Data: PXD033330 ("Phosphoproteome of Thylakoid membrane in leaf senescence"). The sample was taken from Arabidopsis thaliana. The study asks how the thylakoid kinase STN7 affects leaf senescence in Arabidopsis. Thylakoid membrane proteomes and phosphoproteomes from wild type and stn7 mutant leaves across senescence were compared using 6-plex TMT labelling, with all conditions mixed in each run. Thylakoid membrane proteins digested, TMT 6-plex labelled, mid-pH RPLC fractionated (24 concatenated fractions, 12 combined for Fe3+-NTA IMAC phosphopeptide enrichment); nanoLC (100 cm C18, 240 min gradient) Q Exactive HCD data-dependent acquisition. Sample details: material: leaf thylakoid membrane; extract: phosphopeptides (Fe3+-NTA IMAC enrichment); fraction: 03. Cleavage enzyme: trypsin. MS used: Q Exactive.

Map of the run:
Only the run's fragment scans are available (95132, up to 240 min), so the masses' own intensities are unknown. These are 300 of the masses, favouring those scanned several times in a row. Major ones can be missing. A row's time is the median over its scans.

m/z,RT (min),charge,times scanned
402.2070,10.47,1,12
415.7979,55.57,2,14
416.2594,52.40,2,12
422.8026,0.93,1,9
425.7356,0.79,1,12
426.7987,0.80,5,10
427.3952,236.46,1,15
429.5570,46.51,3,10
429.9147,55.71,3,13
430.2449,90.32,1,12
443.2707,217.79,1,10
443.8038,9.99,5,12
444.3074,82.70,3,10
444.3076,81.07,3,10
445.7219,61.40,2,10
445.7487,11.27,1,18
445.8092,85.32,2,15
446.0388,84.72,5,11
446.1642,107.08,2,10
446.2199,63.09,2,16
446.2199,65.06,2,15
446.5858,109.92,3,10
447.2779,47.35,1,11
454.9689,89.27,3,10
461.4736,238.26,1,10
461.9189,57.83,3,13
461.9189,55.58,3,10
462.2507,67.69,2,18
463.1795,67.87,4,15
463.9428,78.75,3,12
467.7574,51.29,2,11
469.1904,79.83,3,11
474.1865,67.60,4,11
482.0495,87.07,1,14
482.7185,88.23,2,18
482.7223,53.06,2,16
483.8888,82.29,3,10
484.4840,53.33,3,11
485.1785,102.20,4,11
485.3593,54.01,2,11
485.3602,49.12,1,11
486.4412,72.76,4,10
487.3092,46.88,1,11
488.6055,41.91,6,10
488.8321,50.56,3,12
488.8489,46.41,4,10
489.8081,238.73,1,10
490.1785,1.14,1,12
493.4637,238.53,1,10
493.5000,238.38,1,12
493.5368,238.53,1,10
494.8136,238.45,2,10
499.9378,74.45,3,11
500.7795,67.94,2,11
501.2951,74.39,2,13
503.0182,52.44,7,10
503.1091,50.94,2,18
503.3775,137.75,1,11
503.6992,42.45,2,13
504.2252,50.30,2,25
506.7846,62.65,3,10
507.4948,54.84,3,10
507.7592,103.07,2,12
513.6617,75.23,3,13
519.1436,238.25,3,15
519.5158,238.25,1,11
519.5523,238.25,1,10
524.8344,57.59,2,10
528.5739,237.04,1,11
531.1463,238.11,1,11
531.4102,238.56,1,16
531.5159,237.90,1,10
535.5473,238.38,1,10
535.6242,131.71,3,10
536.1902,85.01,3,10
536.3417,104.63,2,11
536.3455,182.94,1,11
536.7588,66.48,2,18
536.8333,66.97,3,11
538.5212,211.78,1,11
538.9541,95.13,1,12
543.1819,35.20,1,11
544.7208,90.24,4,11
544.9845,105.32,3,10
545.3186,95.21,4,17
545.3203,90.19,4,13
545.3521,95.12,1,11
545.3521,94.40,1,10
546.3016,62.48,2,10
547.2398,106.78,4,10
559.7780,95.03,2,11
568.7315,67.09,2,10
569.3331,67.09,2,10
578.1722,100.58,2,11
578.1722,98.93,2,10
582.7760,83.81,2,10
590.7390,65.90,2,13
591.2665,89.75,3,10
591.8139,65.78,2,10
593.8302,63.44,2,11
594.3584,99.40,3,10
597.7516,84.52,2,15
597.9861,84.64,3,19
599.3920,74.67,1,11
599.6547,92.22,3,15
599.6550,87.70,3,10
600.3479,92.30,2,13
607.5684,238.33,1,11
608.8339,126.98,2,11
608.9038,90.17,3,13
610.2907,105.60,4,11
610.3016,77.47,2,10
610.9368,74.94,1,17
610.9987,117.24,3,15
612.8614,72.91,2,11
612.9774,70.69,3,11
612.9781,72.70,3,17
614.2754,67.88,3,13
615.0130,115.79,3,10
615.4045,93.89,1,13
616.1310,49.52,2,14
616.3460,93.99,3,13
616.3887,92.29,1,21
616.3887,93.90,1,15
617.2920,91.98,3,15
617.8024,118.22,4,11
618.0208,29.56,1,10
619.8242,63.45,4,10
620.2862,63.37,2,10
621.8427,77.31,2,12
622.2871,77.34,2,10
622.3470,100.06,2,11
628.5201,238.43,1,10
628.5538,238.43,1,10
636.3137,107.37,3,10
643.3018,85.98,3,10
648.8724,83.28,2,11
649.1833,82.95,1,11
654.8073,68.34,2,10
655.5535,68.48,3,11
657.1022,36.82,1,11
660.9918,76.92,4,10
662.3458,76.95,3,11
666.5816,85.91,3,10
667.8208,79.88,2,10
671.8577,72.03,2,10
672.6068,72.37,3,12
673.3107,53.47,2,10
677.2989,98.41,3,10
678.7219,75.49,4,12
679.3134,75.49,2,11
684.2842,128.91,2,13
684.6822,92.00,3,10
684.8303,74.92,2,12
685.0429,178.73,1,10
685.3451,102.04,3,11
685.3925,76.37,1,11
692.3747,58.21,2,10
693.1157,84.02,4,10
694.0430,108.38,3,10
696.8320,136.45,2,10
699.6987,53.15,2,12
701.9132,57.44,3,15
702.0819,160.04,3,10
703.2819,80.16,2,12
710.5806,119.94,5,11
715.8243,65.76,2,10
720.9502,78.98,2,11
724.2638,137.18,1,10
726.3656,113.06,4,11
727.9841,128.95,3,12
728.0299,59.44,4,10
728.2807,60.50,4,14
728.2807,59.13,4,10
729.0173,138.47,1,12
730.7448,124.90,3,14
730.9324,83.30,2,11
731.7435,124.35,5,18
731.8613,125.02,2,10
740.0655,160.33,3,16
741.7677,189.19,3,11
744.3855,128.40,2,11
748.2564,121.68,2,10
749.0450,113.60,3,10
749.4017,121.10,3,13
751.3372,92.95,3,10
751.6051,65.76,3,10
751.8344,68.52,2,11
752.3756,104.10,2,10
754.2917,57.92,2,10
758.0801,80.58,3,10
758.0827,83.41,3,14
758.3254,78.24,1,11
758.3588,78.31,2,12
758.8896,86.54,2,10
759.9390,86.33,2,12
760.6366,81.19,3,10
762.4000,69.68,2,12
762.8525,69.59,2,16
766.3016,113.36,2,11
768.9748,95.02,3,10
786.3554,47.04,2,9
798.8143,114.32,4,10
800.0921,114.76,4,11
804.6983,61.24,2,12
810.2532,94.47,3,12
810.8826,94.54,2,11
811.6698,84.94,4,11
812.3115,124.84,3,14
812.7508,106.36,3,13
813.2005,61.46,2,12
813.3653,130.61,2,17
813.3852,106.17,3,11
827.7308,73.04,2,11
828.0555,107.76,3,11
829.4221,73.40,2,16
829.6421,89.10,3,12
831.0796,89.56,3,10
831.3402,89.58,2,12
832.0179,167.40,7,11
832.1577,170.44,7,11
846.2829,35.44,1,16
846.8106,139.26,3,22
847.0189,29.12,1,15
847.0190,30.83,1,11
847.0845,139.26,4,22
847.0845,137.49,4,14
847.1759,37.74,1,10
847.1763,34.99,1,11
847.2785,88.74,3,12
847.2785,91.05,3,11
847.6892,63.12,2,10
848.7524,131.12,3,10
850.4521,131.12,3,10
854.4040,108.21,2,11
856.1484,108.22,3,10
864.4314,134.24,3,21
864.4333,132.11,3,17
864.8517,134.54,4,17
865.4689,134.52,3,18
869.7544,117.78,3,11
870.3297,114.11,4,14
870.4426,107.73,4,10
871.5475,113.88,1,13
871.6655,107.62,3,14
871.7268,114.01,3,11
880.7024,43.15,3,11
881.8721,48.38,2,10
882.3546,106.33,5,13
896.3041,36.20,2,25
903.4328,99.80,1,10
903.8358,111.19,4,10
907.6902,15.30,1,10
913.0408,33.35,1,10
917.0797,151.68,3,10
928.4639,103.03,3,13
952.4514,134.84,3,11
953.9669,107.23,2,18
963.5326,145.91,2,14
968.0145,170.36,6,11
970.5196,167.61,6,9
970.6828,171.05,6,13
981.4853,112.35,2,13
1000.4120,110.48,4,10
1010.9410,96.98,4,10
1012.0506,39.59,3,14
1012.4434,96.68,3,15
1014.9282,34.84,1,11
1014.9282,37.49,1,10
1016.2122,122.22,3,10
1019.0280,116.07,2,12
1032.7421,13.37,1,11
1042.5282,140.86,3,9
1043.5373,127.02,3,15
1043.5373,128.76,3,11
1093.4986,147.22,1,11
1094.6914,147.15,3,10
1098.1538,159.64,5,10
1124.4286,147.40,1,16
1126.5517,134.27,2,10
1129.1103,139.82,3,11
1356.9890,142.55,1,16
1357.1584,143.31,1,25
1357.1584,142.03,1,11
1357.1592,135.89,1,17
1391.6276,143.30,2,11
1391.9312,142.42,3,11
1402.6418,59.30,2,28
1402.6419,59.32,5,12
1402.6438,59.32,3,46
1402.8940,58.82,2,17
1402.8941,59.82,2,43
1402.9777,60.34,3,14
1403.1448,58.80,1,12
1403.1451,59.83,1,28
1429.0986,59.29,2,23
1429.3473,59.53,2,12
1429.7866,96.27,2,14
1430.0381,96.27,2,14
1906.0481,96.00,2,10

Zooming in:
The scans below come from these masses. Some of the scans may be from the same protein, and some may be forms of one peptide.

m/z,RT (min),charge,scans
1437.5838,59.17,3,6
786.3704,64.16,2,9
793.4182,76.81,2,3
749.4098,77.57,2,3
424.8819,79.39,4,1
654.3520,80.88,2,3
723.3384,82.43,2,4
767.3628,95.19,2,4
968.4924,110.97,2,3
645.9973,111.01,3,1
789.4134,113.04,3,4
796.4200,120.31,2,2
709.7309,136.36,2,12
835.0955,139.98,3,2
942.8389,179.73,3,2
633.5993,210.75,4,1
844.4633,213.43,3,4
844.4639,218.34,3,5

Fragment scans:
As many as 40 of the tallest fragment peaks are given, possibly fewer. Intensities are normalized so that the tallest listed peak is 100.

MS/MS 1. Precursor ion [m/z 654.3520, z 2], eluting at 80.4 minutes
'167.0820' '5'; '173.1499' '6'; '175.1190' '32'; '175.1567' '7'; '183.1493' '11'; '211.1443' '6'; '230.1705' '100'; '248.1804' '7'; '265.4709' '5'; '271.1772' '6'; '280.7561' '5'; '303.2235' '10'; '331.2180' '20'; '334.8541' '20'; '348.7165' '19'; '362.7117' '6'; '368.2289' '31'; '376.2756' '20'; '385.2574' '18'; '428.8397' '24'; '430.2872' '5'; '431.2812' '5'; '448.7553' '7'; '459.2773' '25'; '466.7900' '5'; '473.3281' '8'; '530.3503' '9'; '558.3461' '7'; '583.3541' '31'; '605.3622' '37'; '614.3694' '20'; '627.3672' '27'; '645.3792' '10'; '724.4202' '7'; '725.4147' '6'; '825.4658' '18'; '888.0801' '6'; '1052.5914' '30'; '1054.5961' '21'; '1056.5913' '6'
Matches:
* [TMT6plex]-TQVS[Phospho]PTPIR: 90%
* [TMT6plex]-TQVSPT[Phospho]PIR: 5%
Positional isomers that this scan does not fully resolve.
Interpreted peaks, assuming the first:
* 230.1705 = tag ion
* 605.3622 = parent-H3PO4^2+
* 175.1190 = y(1)
* 368.2289 = y(3)-NH3
* 583.3541 = y(5)
* 627.3672 = b(4)-H3PO4
* 459.2773 = b(2)
* 331.2180 = b(1)
* 825.4658 = b(6)-H3PO4
* 385.2574 = y(3)
* 183.1493 = int. PI-CO
* 303.2235 = a(1)
* 530.3503 = a(3)
* 724.4202 = b(5)-H3PO4
* 558.3461 = b(3)
* 271.1772 = y(2)-NH3
* 211.1443 = int. PI
* 431.2812 = a(2)

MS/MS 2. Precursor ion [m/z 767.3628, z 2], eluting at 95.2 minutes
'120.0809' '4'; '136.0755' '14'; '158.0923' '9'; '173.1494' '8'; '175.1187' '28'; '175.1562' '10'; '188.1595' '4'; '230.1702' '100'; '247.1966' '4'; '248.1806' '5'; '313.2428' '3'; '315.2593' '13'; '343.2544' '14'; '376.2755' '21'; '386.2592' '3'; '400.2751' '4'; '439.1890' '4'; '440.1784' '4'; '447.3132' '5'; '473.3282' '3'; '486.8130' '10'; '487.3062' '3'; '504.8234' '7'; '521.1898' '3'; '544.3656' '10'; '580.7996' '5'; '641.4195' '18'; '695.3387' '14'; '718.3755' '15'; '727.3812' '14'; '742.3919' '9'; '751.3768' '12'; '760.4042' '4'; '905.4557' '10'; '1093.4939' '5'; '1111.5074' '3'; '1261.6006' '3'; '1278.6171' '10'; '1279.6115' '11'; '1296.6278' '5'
Matches:
* [TMT6plex]-LGSS[Phospho]EGYLQDR: 95%
Interpreted peaks:
* 230.1702 = tag ion
* 175.1187 = y(1)
* 718.3755 = parent-H3PO4^2+
* 136.0755 = immonium Y
* 343.2544 = b(1)
* 315.2593 = a(1)
* 751.3768 = y(6)
* 905.4557 = b(7)-H3PO4
* 742.3919 = b(6)-H3PO4
* 158.0923 = y(1)-NH3
* 1093.4939 = y(10)-H3PO4
* 400.2751 = b(2)
* 487.3062 = b(3)

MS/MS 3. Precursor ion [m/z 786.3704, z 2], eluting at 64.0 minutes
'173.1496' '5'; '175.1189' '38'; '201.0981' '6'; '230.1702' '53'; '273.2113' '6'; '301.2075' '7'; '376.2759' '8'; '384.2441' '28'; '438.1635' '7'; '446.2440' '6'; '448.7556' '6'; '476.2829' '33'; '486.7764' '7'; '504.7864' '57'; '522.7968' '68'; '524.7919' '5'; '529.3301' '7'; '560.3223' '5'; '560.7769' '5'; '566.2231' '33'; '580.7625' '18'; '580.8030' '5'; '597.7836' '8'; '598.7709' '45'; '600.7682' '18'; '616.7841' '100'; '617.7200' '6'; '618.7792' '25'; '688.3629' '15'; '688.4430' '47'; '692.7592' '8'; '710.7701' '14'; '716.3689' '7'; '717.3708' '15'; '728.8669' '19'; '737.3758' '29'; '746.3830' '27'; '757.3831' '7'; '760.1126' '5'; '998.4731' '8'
Matches:
* [TMT6plex]-SERDS[Phospho]PDTSLR: 99%
Interpreted peaks:
* 230.1702 = tag ion
* 175.1189 = y(1)
* 476.2829 = y(4)
* 737.3758 = parent-H3PO4^2+
* 717.3708 = b(4)
* 688.3629 = y(6)
* 998.4731 = b(7)-H3PO4
* 757.3831 = y(7)-H3PO4
* 446.2440 = b(2)

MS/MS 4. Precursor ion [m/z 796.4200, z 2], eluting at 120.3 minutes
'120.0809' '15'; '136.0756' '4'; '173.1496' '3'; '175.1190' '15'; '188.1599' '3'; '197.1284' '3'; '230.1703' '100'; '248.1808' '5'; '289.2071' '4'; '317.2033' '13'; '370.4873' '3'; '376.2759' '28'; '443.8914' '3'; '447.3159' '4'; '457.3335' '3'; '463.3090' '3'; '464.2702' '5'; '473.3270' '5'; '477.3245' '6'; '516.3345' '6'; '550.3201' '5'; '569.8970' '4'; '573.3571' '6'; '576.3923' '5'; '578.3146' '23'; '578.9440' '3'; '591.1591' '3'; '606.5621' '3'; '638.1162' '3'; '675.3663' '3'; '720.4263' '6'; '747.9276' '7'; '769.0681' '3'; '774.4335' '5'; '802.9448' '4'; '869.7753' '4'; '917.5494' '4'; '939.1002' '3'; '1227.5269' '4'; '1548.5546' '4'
Matches:
* [TMT6plex]-SFNPVFGAS[Phospho]K[TMT6plex]: 99%
Interpreted peaks:
* 230.1703 = tag ion
* 376.2759 = y(1)
* 578.3146 = b(3)
* 120.0809 = immonium F
* 317.2033 = b(1)
* 573.3571 = y(4)-H3PO4
* 720.4263 = y(5)-H3PO4
* 516.3345 = y(3)-H3PO4
* 464.2702 = b(2)
* 774.4335 = b(5)
* 550.3201 = a(3)
* 289.2071 = a(1)
* 675.3663 = b(4)

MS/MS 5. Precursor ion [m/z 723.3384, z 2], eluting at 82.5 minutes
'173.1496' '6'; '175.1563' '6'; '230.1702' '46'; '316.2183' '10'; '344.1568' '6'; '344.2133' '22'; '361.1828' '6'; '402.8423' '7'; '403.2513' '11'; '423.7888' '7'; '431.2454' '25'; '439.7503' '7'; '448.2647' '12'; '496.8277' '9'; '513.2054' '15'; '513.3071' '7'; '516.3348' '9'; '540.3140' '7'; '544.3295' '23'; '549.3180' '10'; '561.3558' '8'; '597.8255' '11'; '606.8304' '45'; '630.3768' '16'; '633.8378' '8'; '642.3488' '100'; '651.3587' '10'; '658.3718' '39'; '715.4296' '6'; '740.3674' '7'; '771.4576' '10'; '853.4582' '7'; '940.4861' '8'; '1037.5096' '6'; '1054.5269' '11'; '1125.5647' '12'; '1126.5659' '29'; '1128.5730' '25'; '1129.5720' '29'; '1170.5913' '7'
Matches:
* [TMT6plex]-NSLNIS[Phospho]M[Oxidation]RDA: 99%
Interpreted peaks:
* 230.1702 = tag ion
* 658.3718 = b(4)
* 431.2454 = b(2)
* 544.3295 = b(3)
* 344.2133 = b(1)
* 630.3768 = a(4)
* 403.2513 = a(2)
* 771.4576 = b(5)
* 316.2183 = a(1)
* 516.3348 = a(3)
* 361.1828 = y(3)
* 344.1568 = y(3)-NH3

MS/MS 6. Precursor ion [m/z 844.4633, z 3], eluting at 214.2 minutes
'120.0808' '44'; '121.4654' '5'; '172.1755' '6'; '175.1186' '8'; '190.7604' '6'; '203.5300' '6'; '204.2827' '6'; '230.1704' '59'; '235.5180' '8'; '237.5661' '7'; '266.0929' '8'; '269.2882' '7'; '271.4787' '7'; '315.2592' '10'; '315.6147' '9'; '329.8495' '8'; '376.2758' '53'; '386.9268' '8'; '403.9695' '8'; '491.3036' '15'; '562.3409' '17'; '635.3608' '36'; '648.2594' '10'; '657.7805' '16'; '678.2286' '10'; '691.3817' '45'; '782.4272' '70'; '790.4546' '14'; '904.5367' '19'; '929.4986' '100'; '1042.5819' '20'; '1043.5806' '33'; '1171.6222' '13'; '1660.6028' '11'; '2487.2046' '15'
Matches:
* [TMT6plex]-LYEFFLESAGEILVEADK[TMT6plex]: 99%
Interpreted peaks:
* 929.4986 = b(5)
* 782.4272 = b(4)
* 230.1704 = tag ion
* 376.2758 = y(1)
* 691.3817 = y(4)
* 120.0808 = immonium F
* 635.3608 = b(3)
* 1042.5819 = b(6)
* 562.3409 = y(3)
* 491.3036 = y(2)
* 790.4546 = y(5)
* 1171.6222 = b(7)
* 315.2592 = a(1)

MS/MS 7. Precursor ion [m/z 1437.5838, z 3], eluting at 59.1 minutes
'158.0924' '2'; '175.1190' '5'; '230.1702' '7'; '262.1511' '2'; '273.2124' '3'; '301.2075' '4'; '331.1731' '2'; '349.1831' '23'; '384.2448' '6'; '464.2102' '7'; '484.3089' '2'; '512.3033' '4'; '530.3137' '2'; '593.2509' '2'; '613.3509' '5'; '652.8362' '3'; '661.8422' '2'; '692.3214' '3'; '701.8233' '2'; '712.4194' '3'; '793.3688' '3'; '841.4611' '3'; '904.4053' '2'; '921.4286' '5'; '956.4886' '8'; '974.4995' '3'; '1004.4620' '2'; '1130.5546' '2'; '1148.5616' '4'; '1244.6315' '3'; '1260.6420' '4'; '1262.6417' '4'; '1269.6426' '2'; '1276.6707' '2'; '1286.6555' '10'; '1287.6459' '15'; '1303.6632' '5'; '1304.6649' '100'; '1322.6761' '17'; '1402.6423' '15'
Matches:
* [TMT6plex]-GAGMGGMGDY[Phospho]SNPFDLFES[Phospho]LFEGMGGMGGMGGGMGSRGSR: 25%
* [TMT6plex]-GAGMGGMGDY[Phospho]S[Phospho]NPFDLFESLFEGMGGMGGMGGGMGSRGSR: 20%
* [TMT6plex]-GAGMGGMGDYS[Phospho]NPFDLFES[Phospho]LFEGMGGMGGMGGGMGSRGSR: 15%
Positional isomers that this scan does not fully resolve.
Interpreted peaks, assuming the first:
* 230.1702 = tag ion
* 921.4286 = y(10)
* 175.1190 = y(1)
* 262.1511 = y(2)
* 158.0924 = y(1)-NH3
* 904.4053 = y(10)-NH3

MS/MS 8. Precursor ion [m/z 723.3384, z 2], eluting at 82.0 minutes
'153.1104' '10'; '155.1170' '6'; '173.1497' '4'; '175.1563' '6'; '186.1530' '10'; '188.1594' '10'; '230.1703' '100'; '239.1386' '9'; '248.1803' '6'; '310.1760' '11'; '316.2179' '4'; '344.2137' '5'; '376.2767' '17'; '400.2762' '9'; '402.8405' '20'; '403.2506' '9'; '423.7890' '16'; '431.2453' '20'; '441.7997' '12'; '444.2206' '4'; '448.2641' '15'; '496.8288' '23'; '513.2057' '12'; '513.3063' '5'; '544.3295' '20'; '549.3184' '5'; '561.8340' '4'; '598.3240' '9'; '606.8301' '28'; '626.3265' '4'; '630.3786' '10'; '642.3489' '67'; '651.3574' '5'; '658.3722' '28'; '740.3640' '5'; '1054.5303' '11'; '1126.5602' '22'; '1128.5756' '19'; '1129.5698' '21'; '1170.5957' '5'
The same precursor as scan 5. Shared peaks include that scan's b(1), b(2), b(3) and b(4).
Matches:
* [TMT6plex]-NSLNIS[Phospho]M[Oxidation]RDA: 90%
Interpreted peaks:
* 230.1703 = tag ion
* 658.3722 = b(4)
* 544.3295 = b(3)
* 431.2453 = b(2)
* 630.3786 = a(4)
* 403.2506 = a(2)
* 344.2137 = b(1)
* 444.2206 = y(4)-CH4SO
* 316.2179 = a(1)

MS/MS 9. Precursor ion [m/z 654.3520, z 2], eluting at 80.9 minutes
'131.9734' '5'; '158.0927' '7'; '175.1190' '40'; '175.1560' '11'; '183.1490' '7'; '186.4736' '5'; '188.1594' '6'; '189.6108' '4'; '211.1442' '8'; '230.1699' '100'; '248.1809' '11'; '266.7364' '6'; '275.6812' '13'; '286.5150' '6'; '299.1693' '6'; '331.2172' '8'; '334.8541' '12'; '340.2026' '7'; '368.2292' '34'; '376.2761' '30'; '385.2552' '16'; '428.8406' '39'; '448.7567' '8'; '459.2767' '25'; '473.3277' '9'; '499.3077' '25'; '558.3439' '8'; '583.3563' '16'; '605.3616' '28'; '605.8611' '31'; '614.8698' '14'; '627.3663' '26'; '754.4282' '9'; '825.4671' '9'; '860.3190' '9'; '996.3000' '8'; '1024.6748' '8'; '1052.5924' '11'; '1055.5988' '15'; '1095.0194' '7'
Same precursor as scan 1. Shared peaks include scan 1's b(1), b(2), b(3), y(1), y(3) and y(5).
Matches:
* [TMT6plex]-TQVS[Phospho]PTPIR: 99%
Interpreted peaks:
* 230.1699 = tag ion
* 175.1190 = y(1)
* 368.2292 = y(3)-NH3
* 605.8611 = parent-H3PO4^2+ iso1
* 605.3616 = parent-H3PO4^2+
* 627.3663 = b(4)-H3PO4
* 459.2767 = b(2)
* 385.2552 = y(3)
* 583.3563 = y(5)
* 825.4671 = b(6)-H3PO4
* 331.2172 = b(1)
* 558.3439 = b(3)
* 158.0927 = y(1)-NH3

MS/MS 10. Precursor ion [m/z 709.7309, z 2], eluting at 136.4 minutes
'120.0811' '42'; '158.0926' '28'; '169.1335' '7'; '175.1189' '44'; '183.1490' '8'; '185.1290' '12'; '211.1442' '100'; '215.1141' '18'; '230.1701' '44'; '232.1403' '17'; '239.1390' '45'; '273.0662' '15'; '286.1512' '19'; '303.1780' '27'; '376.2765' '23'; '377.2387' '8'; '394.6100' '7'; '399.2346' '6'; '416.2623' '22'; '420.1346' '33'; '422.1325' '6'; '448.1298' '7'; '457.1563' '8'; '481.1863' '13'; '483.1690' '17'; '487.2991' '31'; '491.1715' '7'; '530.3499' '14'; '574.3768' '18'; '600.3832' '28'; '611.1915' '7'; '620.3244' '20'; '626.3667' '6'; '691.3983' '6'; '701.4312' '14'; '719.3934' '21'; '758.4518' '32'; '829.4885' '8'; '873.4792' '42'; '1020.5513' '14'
Matches: unidentified

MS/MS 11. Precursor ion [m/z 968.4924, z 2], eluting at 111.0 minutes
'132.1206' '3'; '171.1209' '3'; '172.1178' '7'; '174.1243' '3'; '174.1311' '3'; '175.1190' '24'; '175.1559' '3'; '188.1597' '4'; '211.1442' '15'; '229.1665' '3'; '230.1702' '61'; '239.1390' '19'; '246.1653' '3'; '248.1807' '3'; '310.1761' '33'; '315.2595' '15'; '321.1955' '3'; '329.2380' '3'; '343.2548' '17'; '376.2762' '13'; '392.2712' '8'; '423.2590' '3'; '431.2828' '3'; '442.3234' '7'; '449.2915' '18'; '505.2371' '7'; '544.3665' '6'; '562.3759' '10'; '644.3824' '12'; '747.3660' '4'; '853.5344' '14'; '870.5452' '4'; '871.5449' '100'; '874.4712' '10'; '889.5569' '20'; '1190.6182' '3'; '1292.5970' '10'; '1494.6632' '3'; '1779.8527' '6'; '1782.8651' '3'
Matches:
* [TMT6plex]-LVSDTEVSELETNDR: 99%
Interpreted peaks:
* 230.1702 = tag ion
* 175.1190 = y(1)
* 343.2548 = b(1)
* 315.2595 = a(1)
* 644.3824 = b(4)
* 1292.5970 = y(11)
* 874.4712 = b(6)
* 505.2371 = y(4)
* 442.3234 = b(2)
* 747.3660 = y(6)
* 1494.6632 = y(13)

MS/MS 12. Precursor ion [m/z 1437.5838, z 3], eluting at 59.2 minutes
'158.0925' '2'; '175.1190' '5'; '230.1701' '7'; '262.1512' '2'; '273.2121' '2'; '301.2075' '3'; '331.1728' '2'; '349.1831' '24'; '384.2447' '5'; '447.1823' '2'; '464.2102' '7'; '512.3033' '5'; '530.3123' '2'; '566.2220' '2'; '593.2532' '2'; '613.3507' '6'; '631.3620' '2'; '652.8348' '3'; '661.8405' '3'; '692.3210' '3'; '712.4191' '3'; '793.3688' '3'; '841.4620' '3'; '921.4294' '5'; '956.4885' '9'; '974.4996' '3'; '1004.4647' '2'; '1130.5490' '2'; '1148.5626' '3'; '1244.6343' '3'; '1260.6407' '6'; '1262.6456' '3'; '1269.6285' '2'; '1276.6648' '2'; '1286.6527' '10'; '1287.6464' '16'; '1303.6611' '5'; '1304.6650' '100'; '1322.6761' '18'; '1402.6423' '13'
Matches:
* [TMT6plex]-GAGMGGMGDY[Phospho]SNPFDLFES[Phospho]LFEGMGGMGGMGGGMGSRGSR: 20%
* [TMT6plex]-GAGMGGMGDY[Phospho]S[Phospho]NPFDLFESLFEGMGGMGGMGGGMGSRGSR: 20%
* [TMT6plex]-GAGMGGMGDYS[Phospho]NPFDLFES[Phospho]LFEGMGGMGGMGGGMGSRGSR: 10%
Positional isomers that this scan does not fully resolve.
Interpreted peaks, assuming the first:
* 230.1701 = tag ion
* 175.1190 = y(1)
* 921.4294 = y(10)
* 262.1512 = y(2)
* 158.0925 = y(1)-NH3

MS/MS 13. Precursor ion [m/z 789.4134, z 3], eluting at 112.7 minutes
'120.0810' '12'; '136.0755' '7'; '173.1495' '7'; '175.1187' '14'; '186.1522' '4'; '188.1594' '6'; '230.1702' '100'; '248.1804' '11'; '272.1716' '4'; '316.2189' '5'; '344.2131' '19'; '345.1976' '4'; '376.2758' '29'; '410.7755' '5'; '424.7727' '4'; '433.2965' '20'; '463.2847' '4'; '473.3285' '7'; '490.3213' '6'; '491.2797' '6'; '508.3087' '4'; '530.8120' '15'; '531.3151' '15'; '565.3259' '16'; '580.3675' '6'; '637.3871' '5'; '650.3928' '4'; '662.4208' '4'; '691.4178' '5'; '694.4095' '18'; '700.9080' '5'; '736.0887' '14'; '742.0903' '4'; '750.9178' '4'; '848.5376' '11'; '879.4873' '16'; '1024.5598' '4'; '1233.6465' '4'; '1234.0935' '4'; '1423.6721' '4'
Matches:
* [TMT6plex]-NFK[TMT6plex]PDS[Phospho]M[Oxidation]LGQGGFGK[TMT6plex]: 99%
Interpreted peaks:
* 230.1702 = tag ion
* 376.2758 = y(1)
* 433.2965 = y(2)
* 344.2131 = b(1)
* 694.4095 = y(5)
* 879.4873 = y(7)
* 565.3259 = b(6)-H3PO4^2+
* 531.3151 = b(5)^2+ iso1
* 530.8120 = b(5)^2+
* 120.0810 = immonium F
* 848.5376 = b(3)
* 580.3675 = y(3)
* 491.2797 = b(2)
* 637.3871 = y(4)
* 316.2189 = a(1)
* 463.2847 = a(2)
* 424.7727 = b(3)^2+

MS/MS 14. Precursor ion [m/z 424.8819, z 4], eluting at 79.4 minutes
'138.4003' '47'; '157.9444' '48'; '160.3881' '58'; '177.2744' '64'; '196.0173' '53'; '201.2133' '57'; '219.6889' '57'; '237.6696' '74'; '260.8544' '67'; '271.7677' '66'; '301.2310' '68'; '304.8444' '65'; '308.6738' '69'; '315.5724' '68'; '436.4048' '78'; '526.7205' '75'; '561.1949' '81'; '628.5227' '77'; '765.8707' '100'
Matches: none found

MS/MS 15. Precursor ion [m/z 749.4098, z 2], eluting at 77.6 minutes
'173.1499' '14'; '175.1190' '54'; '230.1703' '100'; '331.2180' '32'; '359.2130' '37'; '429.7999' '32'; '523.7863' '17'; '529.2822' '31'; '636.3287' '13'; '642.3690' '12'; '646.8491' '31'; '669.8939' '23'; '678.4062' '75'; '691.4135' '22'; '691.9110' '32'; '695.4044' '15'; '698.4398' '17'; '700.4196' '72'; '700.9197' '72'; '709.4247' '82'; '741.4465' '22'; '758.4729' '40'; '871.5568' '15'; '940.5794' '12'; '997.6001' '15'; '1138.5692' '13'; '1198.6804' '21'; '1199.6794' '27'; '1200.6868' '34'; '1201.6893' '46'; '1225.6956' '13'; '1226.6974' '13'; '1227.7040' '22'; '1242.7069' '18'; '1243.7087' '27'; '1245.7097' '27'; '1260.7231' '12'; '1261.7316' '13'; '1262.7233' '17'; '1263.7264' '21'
Matches:
* [TMT6plex]-ETS[Phospho]LPK[TMT6plex]ER: 95%
* [TMT6plex]-ET[Phospho]SLPK[TMT6plex]ER: 5%
Positional isomers that this scan does not fully resolve.
Interpreted peaks, assuming the first:
* 230.1703 = tag ion
* 700.9197 = parent-H3PO4^2+ iso1
* 700.4196 = parent-H3PO4^2+
* 175.1190 = y(1)
* 758.4729 = y(4)
* 359.2130 = b(1)
* 331.2180 = a(1)
* 529.2822 = b(3)-H3PO4
* 741.4465 = y(4)-NH3
* 871.5568 = y(5)
* 1226.6974 = b(7)-H3PO4 iso1
* 1225.6956 = b(7)-H3PO4
* 940.5794 = y(6)-H3PO4
* 642.3690 = b(4)-H3PO4

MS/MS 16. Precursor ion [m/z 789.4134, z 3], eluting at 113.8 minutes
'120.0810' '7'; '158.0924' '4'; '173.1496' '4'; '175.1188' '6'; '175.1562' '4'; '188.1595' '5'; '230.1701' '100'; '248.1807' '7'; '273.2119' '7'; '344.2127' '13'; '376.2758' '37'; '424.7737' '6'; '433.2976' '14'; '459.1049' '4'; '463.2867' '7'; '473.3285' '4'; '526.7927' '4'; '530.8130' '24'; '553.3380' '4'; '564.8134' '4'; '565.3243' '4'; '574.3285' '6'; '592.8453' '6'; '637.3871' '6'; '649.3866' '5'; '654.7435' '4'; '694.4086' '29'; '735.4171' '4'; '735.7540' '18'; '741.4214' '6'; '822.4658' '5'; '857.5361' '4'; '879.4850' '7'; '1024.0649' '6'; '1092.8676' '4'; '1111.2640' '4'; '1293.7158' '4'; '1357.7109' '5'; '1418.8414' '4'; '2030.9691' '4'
Same precursor as scan 13. Shared peaks include scan 13's b(1), b(3)^2+, b(5)^2+, y(1), y(2), y(4), y(5) and y(7).
Matches:
* [TMT6plex]-NFK[TMT6plex]PDS[Phospho]M[Oxidation]LGQGGFGK[TMT6plex]: 99%
Interpreted peaks:
* 230.1701 = tag ion
* 376.2758 = y(1)
* 694.4086 = y(5)
* 530.8130 = b(5)^2+
* 433.2976 = y(2)
* 344.2127 = b(1)
* 120.0810 = immonium F
* 879.4850 = y(7)
* 463.2867 = a(2)
* 424.7737 = b(3)^2+
* 637.3871 = y(4)
* 822.4658 = y(6)
* 565.3243 = b(6)-H3PO4^2+

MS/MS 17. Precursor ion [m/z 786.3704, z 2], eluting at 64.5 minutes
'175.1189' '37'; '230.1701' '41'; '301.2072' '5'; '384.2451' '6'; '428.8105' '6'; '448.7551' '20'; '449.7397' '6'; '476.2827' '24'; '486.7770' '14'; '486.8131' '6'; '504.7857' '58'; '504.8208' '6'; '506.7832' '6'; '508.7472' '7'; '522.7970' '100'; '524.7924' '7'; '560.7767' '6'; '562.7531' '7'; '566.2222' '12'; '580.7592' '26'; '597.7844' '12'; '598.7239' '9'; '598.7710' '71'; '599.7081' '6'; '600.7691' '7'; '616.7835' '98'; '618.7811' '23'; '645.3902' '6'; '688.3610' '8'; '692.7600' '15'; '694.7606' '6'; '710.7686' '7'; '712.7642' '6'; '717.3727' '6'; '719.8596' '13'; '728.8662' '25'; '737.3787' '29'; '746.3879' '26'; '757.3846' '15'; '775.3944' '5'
The same precursor as scan 3. Recurring here: that scan's b(4), y(1), y(4) and y(6).
Matches:
* [TMT6plex]-SERDS[Phospho]PDTSLR: 90%
Interpreted peaks:
* 230.1701 = tag ion
* 175.1189 = y(1)
* 737.3787 = parent-H3PO4^2+
* 476.2827 = y(4)
* 757.3846 = y(7)-H3PO4
* 688.3610 = y(6)
* 717.3727 = b(4)

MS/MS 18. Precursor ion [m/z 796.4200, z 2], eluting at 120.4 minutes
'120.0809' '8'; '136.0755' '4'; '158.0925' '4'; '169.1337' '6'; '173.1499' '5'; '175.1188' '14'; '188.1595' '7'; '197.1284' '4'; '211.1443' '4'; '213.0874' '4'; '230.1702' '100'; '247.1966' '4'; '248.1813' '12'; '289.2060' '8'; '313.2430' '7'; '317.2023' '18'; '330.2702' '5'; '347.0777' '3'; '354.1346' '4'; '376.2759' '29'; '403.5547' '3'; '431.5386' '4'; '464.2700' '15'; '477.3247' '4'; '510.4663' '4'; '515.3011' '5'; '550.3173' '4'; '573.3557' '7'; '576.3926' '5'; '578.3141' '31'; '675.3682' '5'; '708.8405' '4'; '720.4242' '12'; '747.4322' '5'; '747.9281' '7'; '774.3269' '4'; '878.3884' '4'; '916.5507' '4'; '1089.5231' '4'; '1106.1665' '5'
The same precursor as scan 4 and at about the same time. Shared peaks include that scan's b(1), b(2), b(3), b(4) and y(1).
Matches:
* [TMT6plex]-SFNPVFGAS[Phospho]K[TMT6plex]: 99%
Interpreted peaks:
* 230.1702 = tag ion
* 578.3141 = b(3)
* 376.2759 = y(1)
* 317.2023 = b(1)
* 464.2700 = b(2)
* 720.4242 = y(5)-H3PO4
* 289.2060 = a(1)
* 120.0809 = immonium F
* 747.9281 = parent-H3PO4^2+ iso1
* 573.3557 = y(4)-H3PO4
* 747.4322 = parent-H3PO4^2+
* 675.3682 = b(4)
* 550.3173 = a(3)
* 916.5507 = y(7)-H3PO4

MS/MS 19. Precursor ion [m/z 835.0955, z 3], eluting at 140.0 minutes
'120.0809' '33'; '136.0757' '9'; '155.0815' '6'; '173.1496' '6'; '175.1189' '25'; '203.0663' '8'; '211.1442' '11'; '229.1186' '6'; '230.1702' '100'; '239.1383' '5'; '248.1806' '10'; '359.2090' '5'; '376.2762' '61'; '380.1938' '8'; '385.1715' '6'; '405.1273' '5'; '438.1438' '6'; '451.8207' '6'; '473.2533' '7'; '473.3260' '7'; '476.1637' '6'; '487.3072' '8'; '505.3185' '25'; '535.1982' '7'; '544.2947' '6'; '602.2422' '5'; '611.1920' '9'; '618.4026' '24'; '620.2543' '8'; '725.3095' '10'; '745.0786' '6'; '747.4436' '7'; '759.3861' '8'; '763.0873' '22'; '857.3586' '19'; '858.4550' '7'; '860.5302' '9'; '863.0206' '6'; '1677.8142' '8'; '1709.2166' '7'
Matches:
* [TMT6plex]-SSS[Phospho]ATNVSDSADVILELEK[TMT6plex]: 45%
* [TMT6plex]-SS[Phospho]SATNVSDSADVILELEK[TMT6plex]: 35%
* [TMT6plex]-S[Phospho]SSATNVSDSADVILELEK[TMT6plex]: 20%
Positional isomers that this scan does not fully resolve.
Interpreted peaks, assuming the first:
* 230.1702 = tag ion
* 376.2762 = y(1)
* 505.3185 = y(2)
* 618.4026 = y(3)
* 857.3586 = b(6)
* 725.3095 = b(5)-H2O
* 860.5302 = y(5)
* 759.3861 = b(6)-H3PO4
* 487.3072 = y(6)^2+
* 473.2533 = b(3)-H3PO4
* 858.4550 = b(7)-H3PO4
* 747.4436 = y(4)
* 544.2947 = b(4)-H3PO4

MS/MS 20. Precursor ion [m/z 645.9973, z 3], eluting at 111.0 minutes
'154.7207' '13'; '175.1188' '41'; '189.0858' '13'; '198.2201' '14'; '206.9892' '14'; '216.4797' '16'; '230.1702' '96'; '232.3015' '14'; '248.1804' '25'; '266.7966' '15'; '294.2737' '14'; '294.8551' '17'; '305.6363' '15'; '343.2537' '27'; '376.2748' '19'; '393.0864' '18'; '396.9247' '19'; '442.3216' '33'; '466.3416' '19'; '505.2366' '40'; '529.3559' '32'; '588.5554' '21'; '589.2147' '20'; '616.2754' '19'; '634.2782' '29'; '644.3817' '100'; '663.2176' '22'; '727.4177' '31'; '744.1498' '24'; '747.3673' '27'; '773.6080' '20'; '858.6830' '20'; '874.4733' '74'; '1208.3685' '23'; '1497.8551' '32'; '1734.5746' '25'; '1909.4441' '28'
Same neutral mass as scan 11, at another charge and at about the same time. Shared peaks include that scan's b(1), b(2), b(4), b(6), y(1), y(4) and y(6).
Matches:
* [TMT6plex]-LVSDTEVSELETNDR: 99%
Interpreted peaks:
* 644.3817 = b(4)
* 230.1702 = tag ion
* 874.4733 = b(6)
* 175.1188 = y(1)
* 505.2366 = y(4)
* 442.3216 = b(2)
* 529.3559 = b(3)
* 727.4177 = b(5)-H2O
* 634.2782 = y(5)
* 747.3673 = y(6)
* 343.2537 = b(1)
* 616.2754 = y(5)-H2O

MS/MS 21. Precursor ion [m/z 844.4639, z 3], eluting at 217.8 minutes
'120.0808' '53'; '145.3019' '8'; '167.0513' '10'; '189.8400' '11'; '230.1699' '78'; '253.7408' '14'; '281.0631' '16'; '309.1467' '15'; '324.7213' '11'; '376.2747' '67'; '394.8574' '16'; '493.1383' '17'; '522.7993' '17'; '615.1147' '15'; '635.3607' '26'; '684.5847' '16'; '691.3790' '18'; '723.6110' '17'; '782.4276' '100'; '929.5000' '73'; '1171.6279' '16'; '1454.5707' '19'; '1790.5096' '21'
Same precursor as scan 6, but 4 min later. Recurring here: that scan's b(3), b(4), b(5), b(7), y(1) and y(4).
Matches:
* [TMT6plex]-LYEFFLESAGEILVEADK[TMT6plex]: 90%
Interpreted peaks:
* 782.4276 = b(4)
* 230.1699 = tag ion
* 929.5000 = b(5)
* 376.2747 = y(1)
* 120.0808 = immonium F
* 635.3607 = b(3)
* 691.3790 = y(4)
* 1171.6279 = b(7)

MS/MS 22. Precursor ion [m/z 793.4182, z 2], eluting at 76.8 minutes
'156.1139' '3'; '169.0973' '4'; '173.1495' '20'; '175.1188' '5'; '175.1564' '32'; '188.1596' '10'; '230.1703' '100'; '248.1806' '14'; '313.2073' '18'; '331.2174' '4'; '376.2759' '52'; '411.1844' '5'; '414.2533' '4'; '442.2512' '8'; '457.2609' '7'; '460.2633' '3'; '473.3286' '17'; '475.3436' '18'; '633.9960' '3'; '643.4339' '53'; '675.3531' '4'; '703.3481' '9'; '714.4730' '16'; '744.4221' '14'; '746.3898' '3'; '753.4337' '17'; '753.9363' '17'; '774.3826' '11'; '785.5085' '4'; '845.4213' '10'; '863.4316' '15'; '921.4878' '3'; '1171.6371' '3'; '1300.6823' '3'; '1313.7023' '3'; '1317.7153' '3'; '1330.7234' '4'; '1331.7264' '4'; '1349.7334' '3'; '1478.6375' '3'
Matches:
* [TMT6plex]-TES[Phospho]SSAAPAVK[TMT6plex]: 35%
* [TMT6plex]-T[Phospho]ESSSAAPAVK[TMT6plex]: 30%
* [TMT6plex]-TESS[Phospho]SAAPAVK[TMT6plex]: 15%
* [TMT6plex]-TESSS[Phospho]AAPAVK[TMT6plex]: 15%
Positional isomers that this scan does not fully resolve.
Interpreted peaks, assuming the first:
* 230.1703 = tag ion
* 643.4339 = y(4)
* 376.2759 = y(1)
* 475.3436 = y(2)
* 714.4730 = y(5)
* 744.4221 = parent-H3PO4^2+
* 774.3826 = b(6)-H3PO4
* 845.4213 = b(7)-H3PO4
* 703.3481 = b(5)-H3PO4
* 442.2512 = b(2)-H2O
* 785.5085 = y(6)
* 331.2174 = b(1)
* 460.2633 = b(2)

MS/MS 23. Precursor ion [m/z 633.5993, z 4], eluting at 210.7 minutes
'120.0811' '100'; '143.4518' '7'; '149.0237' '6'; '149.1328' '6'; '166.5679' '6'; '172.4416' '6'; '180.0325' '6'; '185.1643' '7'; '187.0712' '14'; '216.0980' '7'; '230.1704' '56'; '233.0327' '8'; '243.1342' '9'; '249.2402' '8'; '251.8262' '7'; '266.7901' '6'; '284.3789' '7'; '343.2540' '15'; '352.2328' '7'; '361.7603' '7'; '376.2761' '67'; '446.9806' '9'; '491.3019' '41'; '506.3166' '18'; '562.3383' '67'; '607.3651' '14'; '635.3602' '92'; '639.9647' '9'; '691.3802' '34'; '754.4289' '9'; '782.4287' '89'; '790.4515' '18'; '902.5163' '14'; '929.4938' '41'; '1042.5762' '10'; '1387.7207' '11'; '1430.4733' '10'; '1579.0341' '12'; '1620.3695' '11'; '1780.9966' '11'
Same neutral mass as scan 6, in a different charge state, but 3 min earlier. Shared peaks include scan 6's b(4), b(5), b(6), y(1), y(2), y(3), y(4) and y(5).
Matches:
* [TMT6plex]-LYEFFLESAGEILVEADK[TMT6plex]: 99%
Interpreted peaks:
* 120.0811 = immonium F
* 635.3602 = b(3)
* 782.4287 = b(4)
* 562.3383 = y(3)
* 376.2761 = y(1)
* 230.1704 = tag ion
* 491.3019 = y(2)
* 929.4938 = b(5)
* 691.3802 = y(4)
* 506.3166 = b(2)
* 790.4515 = y(5)
* 343.2540 = b(1)
* 607.3651 = a(3)
* 187.0712 = int. GE
* 1042.5762 = b(6)
* 754.4289 = a(4)
* 243.1342 = int. LE
* 216.0980 = int. SAG

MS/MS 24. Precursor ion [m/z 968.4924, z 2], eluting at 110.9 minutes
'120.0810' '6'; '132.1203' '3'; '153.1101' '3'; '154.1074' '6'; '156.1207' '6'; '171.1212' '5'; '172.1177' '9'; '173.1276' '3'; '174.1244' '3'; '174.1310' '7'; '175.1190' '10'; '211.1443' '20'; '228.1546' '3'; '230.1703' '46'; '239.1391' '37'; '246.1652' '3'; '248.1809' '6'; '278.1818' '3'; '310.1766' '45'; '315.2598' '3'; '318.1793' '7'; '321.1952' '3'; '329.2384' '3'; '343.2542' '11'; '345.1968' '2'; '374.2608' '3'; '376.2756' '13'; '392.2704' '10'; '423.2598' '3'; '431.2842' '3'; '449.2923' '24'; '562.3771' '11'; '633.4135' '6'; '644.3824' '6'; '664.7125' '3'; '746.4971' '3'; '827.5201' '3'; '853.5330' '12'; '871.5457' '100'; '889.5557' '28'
Same precursor as scan 11 and at about the same time. Recurring here: that scan's b(1), b(4) and y(1).
Matches:
* [TMT6plex]-LVSDTEVSELETNDR: 60%
Interpreted peaks:
* 230.1703 = tag ion
* 343.2542 = b(1)
* 175.1190 = y(1)
* 644.3824 = b(4)
* 315.2598 = a(1)

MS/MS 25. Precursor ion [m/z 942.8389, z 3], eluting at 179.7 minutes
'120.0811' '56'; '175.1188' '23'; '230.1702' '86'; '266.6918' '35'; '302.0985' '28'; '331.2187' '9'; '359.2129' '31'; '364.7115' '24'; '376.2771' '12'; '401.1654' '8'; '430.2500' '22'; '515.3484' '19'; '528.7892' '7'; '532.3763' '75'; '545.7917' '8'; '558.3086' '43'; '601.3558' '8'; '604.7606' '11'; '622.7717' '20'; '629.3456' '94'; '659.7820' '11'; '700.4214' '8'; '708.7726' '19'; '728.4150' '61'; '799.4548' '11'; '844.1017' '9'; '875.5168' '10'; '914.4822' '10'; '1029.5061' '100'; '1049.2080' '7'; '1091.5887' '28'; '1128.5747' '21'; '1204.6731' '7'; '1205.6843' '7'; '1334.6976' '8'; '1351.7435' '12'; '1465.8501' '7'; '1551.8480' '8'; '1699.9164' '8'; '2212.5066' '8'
Matches:
* [TMT6plex]-FK[TMT6plex]EIS[Phospho]NAYEILSDDEK[TMT6plex]R at M+2: 40%
* [TMT6plex]-FK[TMT6plex]EISNAY[Phospho]EILSDDEK[TMT6plex]R at M+2: 20%
Positional isomers that this scan does not fully resolve.
Interpreted peaks, assuming the first:
* 230.1702 = tag ion
* 532.3763 = y(2)
* 120.0811 = immonium F
* 266.6918 = y(2)^2+
* 1091.5887 = y(7)
* 175.1188 = y(1)
* 515.3484 = y(2)-NH3
* 1205.6843 = y(8) iso1
* 1204.6731 = y(8)

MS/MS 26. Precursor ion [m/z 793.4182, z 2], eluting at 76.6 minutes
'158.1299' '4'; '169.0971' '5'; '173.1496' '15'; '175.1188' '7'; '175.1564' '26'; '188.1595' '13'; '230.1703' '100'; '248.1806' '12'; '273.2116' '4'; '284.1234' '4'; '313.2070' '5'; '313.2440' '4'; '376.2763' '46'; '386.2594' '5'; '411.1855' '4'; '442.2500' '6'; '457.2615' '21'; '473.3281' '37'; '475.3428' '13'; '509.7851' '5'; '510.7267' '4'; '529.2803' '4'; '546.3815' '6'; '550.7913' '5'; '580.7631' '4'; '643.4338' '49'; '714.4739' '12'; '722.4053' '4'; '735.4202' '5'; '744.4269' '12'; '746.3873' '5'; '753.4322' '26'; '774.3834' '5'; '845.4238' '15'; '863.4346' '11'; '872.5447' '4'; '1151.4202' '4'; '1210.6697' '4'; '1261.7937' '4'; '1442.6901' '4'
Matches:
* [TMT6plex]-T[Phospho]ESSSAAPAVK[TMT6plex]: 98%
Interpreted peaks:
* 230.1703 = tag ion
* 643.4338 = y(4)
* 376.2763 = y(1)
* 845.4238 = b(7)-H3PO4
* 475.3428 = y(2)
* 714.4739 = y(5)
* 744.4269 = parent-H3PO4^2+
* 442.2500 = b(2)-H3PO4
* 546.3815 = y(3)
* 774.3834 = b(6)-H3PO4
* 411.1855 = b(1)
* 872.5447 = y(7)
* 529.2803 = b(3)-H3PO4

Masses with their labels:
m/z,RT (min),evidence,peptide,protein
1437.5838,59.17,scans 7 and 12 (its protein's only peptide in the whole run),[TMT6plex]-GAGMGGMGDY[Phospho]SNPFDLFES[Phospho]LFEGMGGMGGMGGGMGSRGSR (only a guess),"Uncharacterized protein (A0A5S9Y0X2), if the peptide is right (rests on one peptide)"
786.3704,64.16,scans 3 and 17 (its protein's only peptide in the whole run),[TMT6plex]-SERDS[Phospho]PDTSLR,DEUBAD domain-containing protein (A0A178VGC6) (rests on one peptide)
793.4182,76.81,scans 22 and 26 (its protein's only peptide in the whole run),[TMT6plex]-T[Phospho]ESSSAAPAVK[TMT6plex],PSAD2 (rests on one peptide)
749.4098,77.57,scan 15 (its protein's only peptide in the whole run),[TMT6plex]-ETS[Phospho]LPK[TMT6plex]ER (site uncertain),CIPK12 (rests on one peptide)
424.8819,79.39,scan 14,unknown,-
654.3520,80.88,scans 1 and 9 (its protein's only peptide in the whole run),[TMT6plex]-TQVS[Phospho]PTPIR,At3g18640 (rests on one peptide)
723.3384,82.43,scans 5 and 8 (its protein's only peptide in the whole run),[TMT6plex]-NSLNIS[Phospho]M[Oxidation]RDA,CPK5 (rests on one peptide)
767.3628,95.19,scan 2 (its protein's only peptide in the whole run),[TMT6plex]-LGSS[Phospho]EGYLQDR,ATSPEN2 (rests on one peptide)
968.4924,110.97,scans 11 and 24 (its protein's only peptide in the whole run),[TMT6plex]-LVSDTEVSELETNDR,FTSH11 (rests on one peptide)
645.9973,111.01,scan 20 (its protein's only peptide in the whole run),[TMT6plex]-LVSDTEVSELETNDR,FTSH11 (rests on one peptide)
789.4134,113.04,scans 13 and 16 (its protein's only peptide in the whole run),[TMT6plex]-NFK[TMT6plex]PDS[Phospho]M[Oxidation]LGQGGFGK[TMT6plex],CST (rests on one peptide)
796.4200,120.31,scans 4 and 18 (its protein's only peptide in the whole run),[TMT6plex]-SFNPVFGAS[Phospho]K[TMT6plex],hypothetical protein (A0A7G2F6Y8) (rests on one peptide)
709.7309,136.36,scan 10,unknown,-
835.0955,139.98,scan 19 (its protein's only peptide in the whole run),[TMT6plex]-SSS[Phospho]ATNVSDSADVILELEK[TMT6plex] (site uncertain),GC5 (rests on one peptide)
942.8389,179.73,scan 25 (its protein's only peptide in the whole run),[TMT6plex]-FK[TMT6plex]EIS[Phospho]NAYEILSDDEK[TMT6plex]R at M+2 (only a guess),"Uncharacterized protein (A0A5S9Y0X2), if the peptide is right (rests on one peptide)"
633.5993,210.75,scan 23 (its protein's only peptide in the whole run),[TMT6plex]-LYEFFLESAGEILVEADK[TMT6plex],CYP74A (rests on one peptide)
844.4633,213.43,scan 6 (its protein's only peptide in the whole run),[TMT6plex]-LYEFFLESAGEILVEADK[TMT6plex],CYP74A (rests on one peptide)
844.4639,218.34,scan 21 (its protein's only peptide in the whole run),[TMT6plex]-LYEFFLESAGEILVEADK[TMT6plex],CYP74A (rests on one peptide)